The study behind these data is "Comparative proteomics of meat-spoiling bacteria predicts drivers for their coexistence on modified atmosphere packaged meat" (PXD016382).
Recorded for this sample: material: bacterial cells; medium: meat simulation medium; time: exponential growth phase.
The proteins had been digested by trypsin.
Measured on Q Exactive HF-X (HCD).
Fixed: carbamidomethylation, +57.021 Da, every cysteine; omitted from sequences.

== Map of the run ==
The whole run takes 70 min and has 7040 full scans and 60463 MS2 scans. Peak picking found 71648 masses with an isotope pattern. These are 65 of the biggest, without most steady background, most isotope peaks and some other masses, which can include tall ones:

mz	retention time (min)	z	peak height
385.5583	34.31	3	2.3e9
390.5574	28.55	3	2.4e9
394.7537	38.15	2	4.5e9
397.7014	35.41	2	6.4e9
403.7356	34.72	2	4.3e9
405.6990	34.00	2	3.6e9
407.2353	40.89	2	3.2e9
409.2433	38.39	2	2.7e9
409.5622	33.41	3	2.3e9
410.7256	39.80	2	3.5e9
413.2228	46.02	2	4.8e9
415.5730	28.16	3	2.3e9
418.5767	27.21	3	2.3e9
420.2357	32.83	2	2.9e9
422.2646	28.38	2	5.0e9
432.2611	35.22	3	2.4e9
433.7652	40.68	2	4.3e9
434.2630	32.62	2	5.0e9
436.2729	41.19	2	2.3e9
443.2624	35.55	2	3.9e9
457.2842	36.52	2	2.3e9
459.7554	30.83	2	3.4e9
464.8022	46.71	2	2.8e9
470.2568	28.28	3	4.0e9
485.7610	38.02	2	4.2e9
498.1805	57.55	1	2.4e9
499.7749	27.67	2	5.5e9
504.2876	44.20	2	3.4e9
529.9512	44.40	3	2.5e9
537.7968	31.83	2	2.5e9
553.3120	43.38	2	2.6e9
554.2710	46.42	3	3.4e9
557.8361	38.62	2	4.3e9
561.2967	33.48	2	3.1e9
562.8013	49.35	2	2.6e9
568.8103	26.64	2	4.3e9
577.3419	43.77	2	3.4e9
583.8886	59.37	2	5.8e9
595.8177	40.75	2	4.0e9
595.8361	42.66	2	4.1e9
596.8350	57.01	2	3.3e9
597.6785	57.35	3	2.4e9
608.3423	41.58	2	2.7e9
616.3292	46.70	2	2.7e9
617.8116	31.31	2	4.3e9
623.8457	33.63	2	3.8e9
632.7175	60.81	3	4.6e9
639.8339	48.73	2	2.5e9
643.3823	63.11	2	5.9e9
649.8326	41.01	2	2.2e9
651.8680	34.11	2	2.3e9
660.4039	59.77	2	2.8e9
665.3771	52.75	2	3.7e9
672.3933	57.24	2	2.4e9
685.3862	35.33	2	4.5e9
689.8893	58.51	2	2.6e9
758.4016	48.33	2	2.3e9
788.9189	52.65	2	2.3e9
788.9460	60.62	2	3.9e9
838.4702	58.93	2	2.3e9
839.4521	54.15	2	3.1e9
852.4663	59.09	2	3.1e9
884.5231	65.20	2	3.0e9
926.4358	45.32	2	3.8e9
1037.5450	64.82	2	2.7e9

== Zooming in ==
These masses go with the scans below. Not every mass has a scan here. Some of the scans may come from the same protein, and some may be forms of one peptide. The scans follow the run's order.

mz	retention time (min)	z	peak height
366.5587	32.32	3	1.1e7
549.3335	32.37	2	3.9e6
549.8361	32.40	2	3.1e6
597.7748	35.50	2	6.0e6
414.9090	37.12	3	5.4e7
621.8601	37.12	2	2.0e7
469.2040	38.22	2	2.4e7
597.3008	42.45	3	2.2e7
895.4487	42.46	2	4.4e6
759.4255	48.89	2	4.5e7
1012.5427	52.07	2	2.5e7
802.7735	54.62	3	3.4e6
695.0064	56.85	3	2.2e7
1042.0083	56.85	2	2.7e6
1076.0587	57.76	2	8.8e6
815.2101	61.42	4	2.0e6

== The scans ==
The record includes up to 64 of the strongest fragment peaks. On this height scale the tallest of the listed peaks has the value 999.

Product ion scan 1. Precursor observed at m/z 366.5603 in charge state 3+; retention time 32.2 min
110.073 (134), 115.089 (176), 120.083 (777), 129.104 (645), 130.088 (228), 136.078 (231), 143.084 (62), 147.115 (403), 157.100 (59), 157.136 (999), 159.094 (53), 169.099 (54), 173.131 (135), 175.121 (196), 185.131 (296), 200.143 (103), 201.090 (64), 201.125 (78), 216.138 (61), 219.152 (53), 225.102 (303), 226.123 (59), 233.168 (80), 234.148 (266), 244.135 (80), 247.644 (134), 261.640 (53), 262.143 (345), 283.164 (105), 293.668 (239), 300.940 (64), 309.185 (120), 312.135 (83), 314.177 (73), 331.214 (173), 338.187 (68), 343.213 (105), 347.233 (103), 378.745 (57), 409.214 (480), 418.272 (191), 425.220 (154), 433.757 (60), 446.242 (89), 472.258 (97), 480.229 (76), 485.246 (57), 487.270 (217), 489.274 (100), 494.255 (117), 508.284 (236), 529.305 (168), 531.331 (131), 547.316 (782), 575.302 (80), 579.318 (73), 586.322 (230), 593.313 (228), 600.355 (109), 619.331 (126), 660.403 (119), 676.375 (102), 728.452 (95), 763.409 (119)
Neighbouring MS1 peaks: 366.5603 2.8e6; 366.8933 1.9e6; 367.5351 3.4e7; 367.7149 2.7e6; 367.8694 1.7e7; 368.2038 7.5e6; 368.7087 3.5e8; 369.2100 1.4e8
Explained peaks:
ion	m/z
y1 +R	175.121
y4 +PSQ	487.270
y4^2+	244.135
y5 +L	600.355
y6 +K	728.452
b2 +AA	143.084
a2	115.089
Rank 1: AANIKLPSQR
Chance of being right: 0.90
Protein: NAD-dependent malic enzyme (Conversion of malate into pyruvate) (maeC, A0A2X0QBC8)
Further peaks fit a co-eluting peptide: LSHSPAVFDK [z=3] - y1 147.115, b2 201.125, y2 262.143, b3 338.187, y3 409.214, b4 425.220, y4 508.284, y5 579.318, b6 593.313, y6 676.375, y7 763.409

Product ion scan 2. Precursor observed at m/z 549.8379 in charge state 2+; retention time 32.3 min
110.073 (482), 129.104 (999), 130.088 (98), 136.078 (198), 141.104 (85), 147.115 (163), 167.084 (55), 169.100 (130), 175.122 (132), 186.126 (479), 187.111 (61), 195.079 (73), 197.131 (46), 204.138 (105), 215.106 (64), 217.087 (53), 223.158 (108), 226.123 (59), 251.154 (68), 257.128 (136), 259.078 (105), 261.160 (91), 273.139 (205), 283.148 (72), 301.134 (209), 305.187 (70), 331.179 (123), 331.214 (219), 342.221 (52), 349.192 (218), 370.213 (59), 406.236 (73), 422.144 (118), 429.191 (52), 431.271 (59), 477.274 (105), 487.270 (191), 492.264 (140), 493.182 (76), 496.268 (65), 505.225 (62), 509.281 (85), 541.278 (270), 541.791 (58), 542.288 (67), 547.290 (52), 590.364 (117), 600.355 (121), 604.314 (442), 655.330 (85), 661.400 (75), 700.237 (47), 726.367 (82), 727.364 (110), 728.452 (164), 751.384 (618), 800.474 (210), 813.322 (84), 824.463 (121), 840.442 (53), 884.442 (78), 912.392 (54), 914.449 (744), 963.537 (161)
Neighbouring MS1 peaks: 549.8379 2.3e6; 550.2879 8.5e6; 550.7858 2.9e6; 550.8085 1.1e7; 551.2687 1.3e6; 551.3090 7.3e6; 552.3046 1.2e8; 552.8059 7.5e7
Explained peaks:
ion	m/z
y1 +R	175.122
y4 +PSQ	487.270
y5 +L	600.355
y6 +K	728.452
b3 +AAN	257.128
b4 +I	370.213
a4	342.221
Rank 1: AANIKLPSQR as its M+1 isotope
Chance of being right: 0.80
Protein: NAD-dependent malic enzyme (Conversion of malate into pyruvate) (maeC, A0A2X0QBC8), if the peptide is right

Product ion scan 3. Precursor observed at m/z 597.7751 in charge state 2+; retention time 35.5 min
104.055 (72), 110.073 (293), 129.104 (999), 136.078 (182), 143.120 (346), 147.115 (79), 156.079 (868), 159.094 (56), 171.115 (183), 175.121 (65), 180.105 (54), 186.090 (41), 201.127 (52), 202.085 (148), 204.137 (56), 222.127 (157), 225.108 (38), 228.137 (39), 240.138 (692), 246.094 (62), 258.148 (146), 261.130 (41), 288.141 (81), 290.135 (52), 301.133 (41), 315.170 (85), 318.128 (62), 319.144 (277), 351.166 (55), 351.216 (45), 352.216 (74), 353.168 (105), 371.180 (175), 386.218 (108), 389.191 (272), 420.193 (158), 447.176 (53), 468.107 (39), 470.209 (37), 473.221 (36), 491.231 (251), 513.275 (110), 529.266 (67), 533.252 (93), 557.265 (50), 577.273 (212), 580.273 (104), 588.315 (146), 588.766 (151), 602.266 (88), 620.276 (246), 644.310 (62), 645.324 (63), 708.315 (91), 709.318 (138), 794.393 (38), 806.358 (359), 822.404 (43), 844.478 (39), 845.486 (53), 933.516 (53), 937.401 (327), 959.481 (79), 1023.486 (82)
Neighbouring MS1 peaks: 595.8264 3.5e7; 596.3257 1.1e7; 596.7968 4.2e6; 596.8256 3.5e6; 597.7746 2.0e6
Explained peaks:
ion	m/z
y1 +H	156.079
y2 +Y	319.144
y3 +T	420.193
y4 +A	491.231
y5 +E	620.276
y6 +W	806.358
y7 +M	937.401
y8^2+ +K	533.252
b2 +EK	258.148
b3 +M	389.191
b4^2+ +W	288.141
y2-H2O	301.133
y4-H2O	473.221
y5-H2O	602.266
b2-H2O	240.138
b3-H2O	371.180
b4-H2O	557.265
prec-H2O^2+	588.766
internal MWE	447.176
M immonium	104.055
H immonium	110.073
Y immonium	136.078
W immonium	159.094
Rank 1: EKMWEATYH
Chance of being right: 0.99
Protein: NAD-dependent malic enzyme (Conversion of malate into pyruvate) (maeC, A0A2X0QBC8)

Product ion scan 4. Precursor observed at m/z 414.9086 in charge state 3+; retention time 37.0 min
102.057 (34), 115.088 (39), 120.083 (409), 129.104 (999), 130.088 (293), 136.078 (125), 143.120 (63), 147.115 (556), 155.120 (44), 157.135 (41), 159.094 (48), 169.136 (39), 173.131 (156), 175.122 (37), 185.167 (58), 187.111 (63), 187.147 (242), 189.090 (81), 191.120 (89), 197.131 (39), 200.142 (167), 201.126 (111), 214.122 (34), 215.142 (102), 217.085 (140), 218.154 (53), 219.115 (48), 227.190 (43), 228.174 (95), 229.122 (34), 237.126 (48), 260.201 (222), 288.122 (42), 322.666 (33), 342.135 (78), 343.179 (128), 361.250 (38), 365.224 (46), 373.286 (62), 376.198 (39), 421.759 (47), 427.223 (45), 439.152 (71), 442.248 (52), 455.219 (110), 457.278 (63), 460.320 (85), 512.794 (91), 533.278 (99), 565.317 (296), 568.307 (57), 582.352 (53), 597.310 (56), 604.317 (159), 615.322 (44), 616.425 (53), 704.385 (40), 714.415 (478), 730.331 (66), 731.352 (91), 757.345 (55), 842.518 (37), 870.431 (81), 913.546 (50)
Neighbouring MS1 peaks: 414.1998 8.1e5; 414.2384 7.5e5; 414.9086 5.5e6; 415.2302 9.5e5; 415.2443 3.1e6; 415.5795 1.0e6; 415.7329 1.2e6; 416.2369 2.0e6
Explained peaks:
ion	m/z
y1 +K	147.115
y2 +I	260.201
y3 +I	373.286
y3^2+	187.147
y6 +PED	714.415
y7 +K	842.518
y7^2+	421.759
y8 +A	913.546
y8^2+	457.278
y10^2+ +SE	565.317
b2 +LS	201.126
b8	870.431
y1-H2O	129.104
y1-NH3	130.088
y9-H2O^2+	512.794
a2	173.131
internal SEA	288.122
internal PED	342.135
internal PEDI	455.219
internal PEDII	568.307
E immonium	102.057
Rank 1: LSEAKPEDIIK
Chance of being right: 0.99
Protein: NAD-dependent malic enzyme (Conversion of malate into pyruvate) (maeC, A0A2X0QBC8)

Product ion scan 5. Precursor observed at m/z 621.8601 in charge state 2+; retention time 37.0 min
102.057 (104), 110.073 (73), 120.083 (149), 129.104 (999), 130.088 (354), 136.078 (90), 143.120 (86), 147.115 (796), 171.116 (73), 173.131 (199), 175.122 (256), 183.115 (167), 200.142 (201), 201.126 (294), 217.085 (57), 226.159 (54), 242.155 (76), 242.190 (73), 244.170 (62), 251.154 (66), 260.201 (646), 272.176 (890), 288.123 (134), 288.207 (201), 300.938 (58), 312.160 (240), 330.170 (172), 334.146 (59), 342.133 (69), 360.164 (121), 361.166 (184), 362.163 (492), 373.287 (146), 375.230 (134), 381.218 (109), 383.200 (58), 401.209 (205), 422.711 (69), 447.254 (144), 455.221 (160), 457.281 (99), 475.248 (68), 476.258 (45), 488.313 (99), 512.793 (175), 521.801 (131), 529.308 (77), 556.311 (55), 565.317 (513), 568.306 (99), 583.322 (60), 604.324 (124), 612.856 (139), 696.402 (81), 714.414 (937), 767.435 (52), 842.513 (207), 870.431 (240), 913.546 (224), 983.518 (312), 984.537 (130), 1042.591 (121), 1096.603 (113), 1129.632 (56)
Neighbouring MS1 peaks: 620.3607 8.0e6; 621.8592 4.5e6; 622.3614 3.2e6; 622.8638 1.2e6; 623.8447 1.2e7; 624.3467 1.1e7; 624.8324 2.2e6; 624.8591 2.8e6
The same neutral mass as scan 4, at another charge and at about the same time. The peaks in common include scan 4's y1, y2, y3, y6, y7, y8, y8^2+ and y10^2+.
Explained peaks:
ion	m/z
y1 +K	147.115
y2 +I	260.201
y3 +I	373.287
y4 +D	488.313
y6 +PE	714.414
y7 +K	842.513
y8 +A	913.546
y8^2+	457.281
y9 +E	1042.591
y9^2+	521.801
y10 +S	1129.632
y10^2+	565.317
b2 +LS	201.126
b3 +E	330.170
b4 +A	401.209
b5 +K	529.308
b8 +PED	870.431
b9 +I	983.518
b10 +I	1096.603
y1-H2O	129.104
y1-NH3	130.088
y2-H2O	242.190
y6-H2O	696.402
y9-H2O^2+	512.793
y10-H2O^2+	556.311
b2-H2O	183.115
b3-H2O	312.160
b4-H2O	383.200
a2	173.131
prec-H2O^2+	612.856
internal AK	200.142
internal SE	217.085
internal KP	226.159
internal SEA	288.123
internal PED	342.133
internal PEDI	455.221
internal PEDII	568.306
E immonium	102.057
Rank 1: LSEAKPEDIIK
Chance of being right: 0.99
Protein: NAD-dependent malic enzyme (Conversion of malate into pyruvate) (maeC, A0A2X0QBC8)

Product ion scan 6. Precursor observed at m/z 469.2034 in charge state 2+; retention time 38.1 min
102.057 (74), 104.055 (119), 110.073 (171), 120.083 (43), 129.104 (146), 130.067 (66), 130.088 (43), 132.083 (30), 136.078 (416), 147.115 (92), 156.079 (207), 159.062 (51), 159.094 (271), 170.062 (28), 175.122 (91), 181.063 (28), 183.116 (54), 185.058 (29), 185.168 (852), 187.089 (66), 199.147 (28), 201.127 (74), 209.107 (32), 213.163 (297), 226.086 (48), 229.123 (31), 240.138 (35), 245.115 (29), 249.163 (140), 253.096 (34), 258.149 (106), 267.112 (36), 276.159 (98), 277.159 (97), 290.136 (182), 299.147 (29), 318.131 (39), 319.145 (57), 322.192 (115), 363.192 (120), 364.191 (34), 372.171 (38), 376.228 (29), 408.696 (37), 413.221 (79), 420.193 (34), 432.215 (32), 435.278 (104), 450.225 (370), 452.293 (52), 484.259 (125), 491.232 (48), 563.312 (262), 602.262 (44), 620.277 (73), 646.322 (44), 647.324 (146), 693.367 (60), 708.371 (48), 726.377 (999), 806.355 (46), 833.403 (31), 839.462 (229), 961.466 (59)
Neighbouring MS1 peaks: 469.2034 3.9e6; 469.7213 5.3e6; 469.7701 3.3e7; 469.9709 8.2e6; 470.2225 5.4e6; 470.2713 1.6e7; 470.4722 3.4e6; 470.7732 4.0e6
Compared with scan 3, the neutral mass is about 257.14 Da lighter. The peaks in common include scan 3's y1, y2, y3, y4, y5 and y6.
Explained peaks:
ion	m/z
y1 +H	156.079
y2 +Y	319.145
y3 +T	420.193
y4 +A	491.232
y5 +E	620.277
y6 +W	806.355
b2 +MW	318.131
y5-H2O	602.262
a2	290.136
E immonium	102.057
M immonium	104.055
H immonium	110.073
Y immonium	136.078
W immonium	159.094
Rank 1: MWEATYH
Chance of being right: 0.99
Protein: NAD-dependent malic enzyme (Conversion of malate into pyruvate) (maeC, A0A2X0QBC8)

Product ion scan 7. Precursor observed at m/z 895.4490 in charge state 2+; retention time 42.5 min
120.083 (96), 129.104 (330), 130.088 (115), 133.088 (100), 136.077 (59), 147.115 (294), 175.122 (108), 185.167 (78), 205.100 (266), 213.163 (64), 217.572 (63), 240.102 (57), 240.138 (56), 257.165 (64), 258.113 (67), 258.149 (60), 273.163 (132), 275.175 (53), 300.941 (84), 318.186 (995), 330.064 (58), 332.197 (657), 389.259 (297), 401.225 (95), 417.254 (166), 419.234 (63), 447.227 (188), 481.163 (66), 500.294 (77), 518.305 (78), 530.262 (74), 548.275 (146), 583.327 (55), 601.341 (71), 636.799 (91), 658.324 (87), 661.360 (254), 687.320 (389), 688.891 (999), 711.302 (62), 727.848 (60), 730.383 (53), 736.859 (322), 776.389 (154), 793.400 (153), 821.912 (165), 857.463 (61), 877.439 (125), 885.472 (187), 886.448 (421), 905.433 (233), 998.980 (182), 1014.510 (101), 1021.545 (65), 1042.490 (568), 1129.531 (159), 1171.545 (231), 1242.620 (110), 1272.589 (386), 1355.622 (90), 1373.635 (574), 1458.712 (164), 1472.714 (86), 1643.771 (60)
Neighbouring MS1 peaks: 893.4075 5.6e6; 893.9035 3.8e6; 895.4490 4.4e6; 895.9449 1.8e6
Explained peaks:
ion	m/z
y1 +K	147.115
y2 +Q	275.175
y3 +G	332.197
y4 +D	447.227
y5 +T	548.275
y6 +L	661.360
y7 +D	776.389
y8 +E	905.433
y9 +H	1042.490
y10 +E	1171.545
y11 +T	1272.589
y11^2+	636.799
y12 +T	1373.635
y12^2+	687.320
y13 +V	1472.714
y13^2+	736.859
y14^2+ +L	793.400
y15^2+ +G	821.912
b2 +FG	205.100
b3 +L	318.186
b4 +V	417.254
b5 +T	518.305
b9	1014.510
b10 +D	1129.531
b11 +L	1242.620
b15	1643.771
y1-H2O	129.104
y1-NH3	130.088
y2-H2O	257.165
y2-NH3	258.149
y5-H2O	530.262
y12-H2O	1355.622
y13-H2O^2+	727.848
b5-H2O	500.294
b6-H2O	601.341
b7-H2O	730.383
a4	389.259
prec-H2O^2+	886.448
internal LV-CO	185.167
internal LV	213.163
F immonium	120.083
Rank 1: FGLVTTEHEDLTDGQK
Chance of being right: 0.99
Protein: NAD-dependent malic enzyme (Conversion of malate into pyruvate) (maeC, A0A2X0QBC8)

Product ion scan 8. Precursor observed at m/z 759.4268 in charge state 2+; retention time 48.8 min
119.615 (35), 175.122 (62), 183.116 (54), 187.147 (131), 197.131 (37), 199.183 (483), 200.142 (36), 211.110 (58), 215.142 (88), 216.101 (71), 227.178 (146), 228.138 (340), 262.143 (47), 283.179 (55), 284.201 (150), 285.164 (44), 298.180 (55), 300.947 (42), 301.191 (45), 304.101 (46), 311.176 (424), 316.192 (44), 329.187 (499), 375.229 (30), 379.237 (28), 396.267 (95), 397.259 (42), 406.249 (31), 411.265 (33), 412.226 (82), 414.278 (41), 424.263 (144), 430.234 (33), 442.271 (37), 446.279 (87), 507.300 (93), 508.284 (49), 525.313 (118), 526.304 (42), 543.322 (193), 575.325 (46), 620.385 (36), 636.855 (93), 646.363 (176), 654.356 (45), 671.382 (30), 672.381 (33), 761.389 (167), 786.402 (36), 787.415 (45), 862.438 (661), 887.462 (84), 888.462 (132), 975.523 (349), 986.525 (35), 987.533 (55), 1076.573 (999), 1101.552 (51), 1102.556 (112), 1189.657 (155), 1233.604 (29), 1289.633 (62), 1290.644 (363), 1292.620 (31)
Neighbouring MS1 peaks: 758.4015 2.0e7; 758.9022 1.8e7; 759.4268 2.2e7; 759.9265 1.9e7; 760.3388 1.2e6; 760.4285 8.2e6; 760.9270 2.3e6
Explained peaks:
ion	m/z
y1 +R	175.122
y4 +TAV	446.279
y5 +E	575.325
y6 +A	646.363
y7 +D	761.389
y8 +T	862.438
y9 +I	975.523
y10 +T	1076.573
y11 +I	1189.657
b2 +LN	228.138
b3 +T	329.187
b4 +I	442.271
b5 +T	543.322
y12-H2O^2+	636.855
b2-NH3	211.110
b3-H2O	311.176
b4-H2O	424.263
b5-H2O	525.313
a2	200.142
a3	301.191
a4	414.278
internal TI-CO	187.147
internal TI-H2O	197.131
internal TI	215.142
internal NT	216.101
internal TIT-H2O	298.180
internal TIT	316.192
internal NTIT	430.234
Rank 1: LNTITITDAETAVR
Chance of being right: 0.99
Protein: NAD-dependent malic enzyme (Conversion of malate into pyruvate) (maeC, A0A2X0QBC8)
Further peaks fit a co-eluting peptide: IIGMDVTDQPALDK [z=2] - b2 227.178, y2 262.143, b3 284.201, y3 375.229, y6 671.382, y8 887.462, y9 986.525, y10 1101.552

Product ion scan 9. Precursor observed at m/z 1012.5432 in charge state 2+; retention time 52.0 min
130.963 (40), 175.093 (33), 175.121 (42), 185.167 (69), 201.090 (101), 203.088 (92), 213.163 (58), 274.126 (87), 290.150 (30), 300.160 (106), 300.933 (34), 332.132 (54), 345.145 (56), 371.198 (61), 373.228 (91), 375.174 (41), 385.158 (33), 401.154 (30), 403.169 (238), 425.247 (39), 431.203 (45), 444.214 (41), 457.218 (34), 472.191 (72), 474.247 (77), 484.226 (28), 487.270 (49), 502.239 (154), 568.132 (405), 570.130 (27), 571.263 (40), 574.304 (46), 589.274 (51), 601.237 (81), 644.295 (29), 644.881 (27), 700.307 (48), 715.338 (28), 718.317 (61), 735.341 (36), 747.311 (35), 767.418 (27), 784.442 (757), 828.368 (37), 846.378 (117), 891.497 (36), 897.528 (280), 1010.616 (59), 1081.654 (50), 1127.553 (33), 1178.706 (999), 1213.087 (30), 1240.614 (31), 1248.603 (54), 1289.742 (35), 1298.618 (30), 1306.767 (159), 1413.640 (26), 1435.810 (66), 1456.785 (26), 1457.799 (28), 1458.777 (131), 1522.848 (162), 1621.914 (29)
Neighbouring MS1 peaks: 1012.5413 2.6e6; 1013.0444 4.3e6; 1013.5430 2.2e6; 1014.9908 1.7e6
Explained peaks:
ion	m/z
y1 +R	175.121
y3 +PT	373.228
y4 +N	487.270
y5 +S	574.304
y7 +PL	784.442
y8 +I	897.528
y9 +I	1010.616
y10 +A	1081.654
y11 +P	1178.706
y12 +Q	1306.767
y13 +E	1435.810
y14 +S	1522.848
y15 +V	1621.914
b2 +AM	203.088
b3 +A	274.126
b4 +E	403.169
b5 +V	502.239
b6 +S	589.274
b7 +E	718.317
b8 +Q	846.378
b11 +PAI	1127.553
y7-NH3	767.418
y12-NH3	1289.742
y12-H2O^2+	644.881
b4-H2O	385.158
b5-H2O	484.226
b6-H2O	571.263
b7-H2O	700.307
b8-H2O	828.368
a2	175.093
a4	375.174
a5	474.247
internal AE	201.090
internal AEV	300.160
internal MAE	332.132
internal SEQ	345.145
internal MAEV	431.203
internal VSEQ	444.214
Rank 1: AMAEVSEQPAIIPLSNPTR
Chance of being right: 0.99
Protein: NAD-dependent malic enzyme (Conversion of malate into pyruvate) (maeC, A0A2X0QBC8)

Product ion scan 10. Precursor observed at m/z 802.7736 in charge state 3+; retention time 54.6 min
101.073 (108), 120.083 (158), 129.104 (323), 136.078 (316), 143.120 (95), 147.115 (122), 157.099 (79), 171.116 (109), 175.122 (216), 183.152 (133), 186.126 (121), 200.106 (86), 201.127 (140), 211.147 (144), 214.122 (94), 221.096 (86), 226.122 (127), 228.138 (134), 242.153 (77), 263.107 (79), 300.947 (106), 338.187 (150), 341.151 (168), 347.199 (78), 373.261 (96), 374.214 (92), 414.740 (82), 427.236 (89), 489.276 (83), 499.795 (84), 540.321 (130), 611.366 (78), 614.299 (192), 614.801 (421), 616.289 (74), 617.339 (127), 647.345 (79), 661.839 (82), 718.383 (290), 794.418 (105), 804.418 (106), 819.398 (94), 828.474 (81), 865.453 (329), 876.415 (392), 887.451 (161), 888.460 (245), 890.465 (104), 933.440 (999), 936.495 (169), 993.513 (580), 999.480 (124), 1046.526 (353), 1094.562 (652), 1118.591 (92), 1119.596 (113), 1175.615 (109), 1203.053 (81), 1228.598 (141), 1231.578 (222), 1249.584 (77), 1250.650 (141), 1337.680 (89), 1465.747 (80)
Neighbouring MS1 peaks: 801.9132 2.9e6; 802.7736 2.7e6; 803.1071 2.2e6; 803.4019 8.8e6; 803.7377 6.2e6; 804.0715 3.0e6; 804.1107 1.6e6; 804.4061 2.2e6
Explained peaks:
ion	m/z
y1 +R	175.122
y3 +VV	373.261
y5 +ED	617.339
y6 +T	718.383
y7 +F	865.453
y8 +A	936.495
y9 +G	993.513
y10 +T	1094.562
y12 +GV	1250.650
y13 +S	1337.680
y15 +GA	1465.747
b2 +QL	242.153
b7	828.474
b7^2+	414.740
b9^2+ +IG	499.795
y11-H2O	1175.615
a1	101.073
internal M(ox)LI	374.214
F immonium	120.083
Rank 1: QLKPTM(ox)LIGASGVTGAFTEDVVR
Chance of being right: 0.99
Protein: NAD-dependent malic enzyme (Conversion of malate into pyruvate) (maeC, A0A2X0QBC8)
Further peaks fit a co-eluting peptide: GVAQALADSDAYSIIGGGDSAAAAEK [z=3] - y1 147.115, b2 157.099, b3 228.138, y3 347.199, b5 427.236, y5 489.276, b6 540.321, y7 647.345, y9 819.398, y10 876.415, y11 933.440, y12 1046.526, b13 1249.584

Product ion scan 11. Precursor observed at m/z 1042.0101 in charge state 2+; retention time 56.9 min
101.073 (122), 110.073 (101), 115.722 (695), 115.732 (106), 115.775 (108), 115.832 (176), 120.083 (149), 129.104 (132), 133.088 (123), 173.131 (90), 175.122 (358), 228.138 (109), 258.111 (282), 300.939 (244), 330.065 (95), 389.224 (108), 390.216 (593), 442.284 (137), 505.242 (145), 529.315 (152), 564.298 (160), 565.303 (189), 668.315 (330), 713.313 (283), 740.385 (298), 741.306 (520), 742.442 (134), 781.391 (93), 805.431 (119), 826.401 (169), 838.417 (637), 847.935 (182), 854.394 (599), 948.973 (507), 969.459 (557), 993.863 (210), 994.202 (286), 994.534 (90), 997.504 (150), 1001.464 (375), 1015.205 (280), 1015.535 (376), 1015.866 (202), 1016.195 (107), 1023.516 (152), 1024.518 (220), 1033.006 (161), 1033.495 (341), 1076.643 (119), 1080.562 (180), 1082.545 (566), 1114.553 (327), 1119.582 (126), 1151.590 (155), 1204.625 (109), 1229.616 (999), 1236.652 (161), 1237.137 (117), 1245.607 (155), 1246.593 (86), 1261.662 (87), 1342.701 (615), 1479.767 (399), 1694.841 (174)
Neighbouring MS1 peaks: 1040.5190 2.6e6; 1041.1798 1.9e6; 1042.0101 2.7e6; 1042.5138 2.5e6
Explained peaks:
ion	m/z
y1 +R	175.122
y3 +TN	390.216
y4 +D	505.242
y5 +Y	668.315
y6 +L	781.391
y7 +G	838.417
y8 +M	969.459
y9 +L	1082.545
y10 +F	1229.616
y11 +L	1342.701
y12 +H	1479.767
y12^2+	740.385
y14 +SQ	1694.841
y14^2+	847.935
y16^2+ +AM	948.973
b3 +ADA	258.111
b7	741.306
b8 +L	854.394
b9 +F	1001.464
b10 +L	1114.553
b11 +M	1245.607
a7	713.313
a8	826.401
prec-H2O^2+	1033.006
prec-NH3^2+	1033.495
Q immonium	101.073
H immonium	110.073
F immonium	120.083
Rank 1: ADAMSQHLFLMGLYDTNR
Chance of being right: 0.99
Protein: NAD-dependent malic enzyme (Conversion of malate into pyruvate) (maeC, A0A2X0QBC8)

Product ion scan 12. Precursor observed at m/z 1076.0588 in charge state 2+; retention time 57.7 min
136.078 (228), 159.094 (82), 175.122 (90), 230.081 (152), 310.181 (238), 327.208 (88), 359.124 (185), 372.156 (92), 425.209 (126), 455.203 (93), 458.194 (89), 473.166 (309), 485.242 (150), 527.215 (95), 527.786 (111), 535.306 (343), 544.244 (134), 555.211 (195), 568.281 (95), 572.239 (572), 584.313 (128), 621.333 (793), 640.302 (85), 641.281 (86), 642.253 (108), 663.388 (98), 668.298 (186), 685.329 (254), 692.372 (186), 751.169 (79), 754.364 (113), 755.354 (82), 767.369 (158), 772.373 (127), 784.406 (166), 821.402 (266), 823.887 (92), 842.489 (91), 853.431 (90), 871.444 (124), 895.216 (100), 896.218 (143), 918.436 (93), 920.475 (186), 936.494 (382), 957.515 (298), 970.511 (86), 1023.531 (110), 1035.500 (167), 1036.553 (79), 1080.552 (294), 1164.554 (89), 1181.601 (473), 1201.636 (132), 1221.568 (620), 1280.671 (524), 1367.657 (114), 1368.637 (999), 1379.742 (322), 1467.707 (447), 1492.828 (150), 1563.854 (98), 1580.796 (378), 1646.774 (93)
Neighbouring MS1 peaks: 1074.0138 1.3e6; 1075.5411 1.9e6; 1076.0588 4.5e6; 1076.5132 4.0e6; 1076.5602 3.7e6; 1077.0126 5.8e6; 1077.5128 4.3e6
Explained peaks:
ion	m/z
y2 +YK	310.181
y3 +D	425.209
y5 +PV	621.333
y6 +A	692.372
y8 +PF	936.494
y9 +S	1023.531
y10 +G	1080.552
y11 +T	1181.601
y12 +V	1280.671
y13 +V	1379.742
y14 +L	1492.828
y15 +A	1563.854
b7	772.373
b8 +V	871.444
b9 +V	970.511
b6-H2O	641.281
b7-H2O	754.364
b7-NH3	755.354
b8-H2O	853.431
internal N(deam)GQA	372.156
Y immonium	136.078
W immonium	159.094
Rank 1: WTN(deam)GQALVVTGSPFAPVDYK
Chance of being right: 0.95
Protein: NAD-dependent malic enzyme (Conversion of malate into pyruvate) (maeC, A0A2X0QBC8)

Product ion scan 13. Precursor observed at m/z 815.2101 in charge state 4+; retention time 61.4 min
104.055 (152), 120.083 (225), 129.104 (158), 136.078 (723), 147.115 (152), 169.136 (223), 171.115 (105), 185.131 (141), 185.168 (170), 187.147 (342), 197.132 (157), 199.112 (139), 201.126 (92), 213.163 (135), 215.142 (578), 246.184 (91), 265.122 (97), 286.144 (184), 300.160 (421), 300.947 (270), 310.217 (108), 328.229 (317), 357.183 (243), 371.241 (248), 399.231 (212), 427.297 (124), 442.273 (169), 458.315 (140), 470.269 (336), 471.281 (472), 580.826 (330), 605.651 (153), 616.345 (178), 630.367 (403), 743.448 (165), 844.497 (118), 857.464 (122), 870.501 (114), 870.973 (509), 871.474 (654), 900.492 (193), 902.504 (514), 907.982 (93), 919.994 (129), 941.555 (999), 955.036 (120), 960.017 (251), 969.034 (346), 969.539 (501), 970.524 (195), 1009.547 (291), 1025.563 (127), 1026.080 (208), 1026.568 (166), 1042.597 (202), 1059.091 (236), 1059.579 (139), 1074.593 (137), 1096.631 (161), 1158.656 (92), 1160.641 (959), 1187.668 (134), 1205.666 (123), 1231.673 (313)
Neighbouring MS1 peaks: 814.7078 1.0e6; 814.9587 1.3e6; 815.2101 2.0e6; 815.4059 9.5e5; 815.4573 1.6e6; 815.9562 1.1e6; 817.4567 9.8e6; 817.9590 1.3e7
Explained peaks:
ion	m/z
y4	458.315
y6 +GD	630.367
y7 +I	743.448
y8 +T	844.497
y9 +P	941.555
y9^2+	471.281
y10 +T	1042.597
y11 +Y	1205.666
b2 +VL	213.163
b15^2+	870.973
b17^2+ +PV	969.034
b18^2+ +I	1025.563
y11-H2O	1187.668
b17-H2O^2+	960.017
a2	185.168
internal IGD	286.144
internal TPT	300.160
internal LPV	310.217
internal IGDA	357.183
internal DAVI	399.231
M immonium	104.055
F immonium	120.083
Y immonium	136.078
b15^2+ 13C	871.474
b17^2+ 13C	969.539
Rank 1: VLFYHLIGAHVTEM(ox)LPVIYTPTIGDAVIR as its M+3 isotope
Chance of being right: 0.75
Alternative assignments: VLFYH(ox)LIGAHVTEMLPVIYTPTIGDAVIR as its M+3 isotope (confidence 0.05); VLFYHLIGAH(ox)VTEMLPVIYTPTIGDAVIR as its M+3 isotope (confidence 0.05)
Protein: NAD-dependent malic enzyme (Conversion of malate into pyruvate) (maeC, A0A2X0QBC8)

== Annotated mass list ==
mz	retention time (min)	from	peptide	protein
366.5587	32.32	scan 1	AANIKLPSQR	maeC
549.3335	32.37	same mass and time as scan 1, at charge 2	AANIKLPSQR	maeC
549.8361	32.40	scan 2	AANIKLPSQR as its M+1 isotope (uncertain)	maeC, if the peptide is right
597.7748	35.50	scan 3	EKMWEATYH	maeC
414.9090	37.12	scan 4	LSEAKPEDIIK	maeC
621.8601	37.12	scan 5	LSEAKPEDIIK	maeC
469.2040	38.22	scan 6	MWEATYH	maeC
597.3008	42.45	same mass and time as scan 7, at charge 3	FGLVTTEHEDLTDGQK	maeC
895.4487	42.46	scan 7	FGLVTTEHEDLTDGQK	maeC
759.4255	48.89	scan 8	LNTITITDAETAVR	maeC
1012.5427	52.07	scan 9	AMAEVSEQPAIIPLSNPTR	maeC
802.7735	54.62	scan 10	QLKPTM(ox)LIGASGVTGAFTEDVVR	maeC
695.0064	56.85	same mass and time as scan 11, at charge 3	ADAMSQHLFLMGLYDTNR	maeC
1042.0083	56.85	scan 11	ADAMSQHLFLMGLYDTNR	maeC
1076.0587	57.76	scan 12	WTN(deam)GQALVVTGSPFAPVDYK	maeC
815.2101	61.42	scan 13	VLFYHLIGAHVTEM(ox)LPVIYTPTIGDAVIR as its M+3 isotope (site uncertain)	maeC

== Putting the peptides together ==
- Scans 1, 3, 4, 5, 6, 7, 8, 9, 10, 11, 12 and 13: 11 peptides of NAD-dependent malic enzyme (Conversion of malate into pyruvate) (maeC, A0A2X0QBC8). These scans cover residues 54-100, 278-287, 329-344, 367-439 and 521-543 of its 543 residues. Scan 2 may belong here too.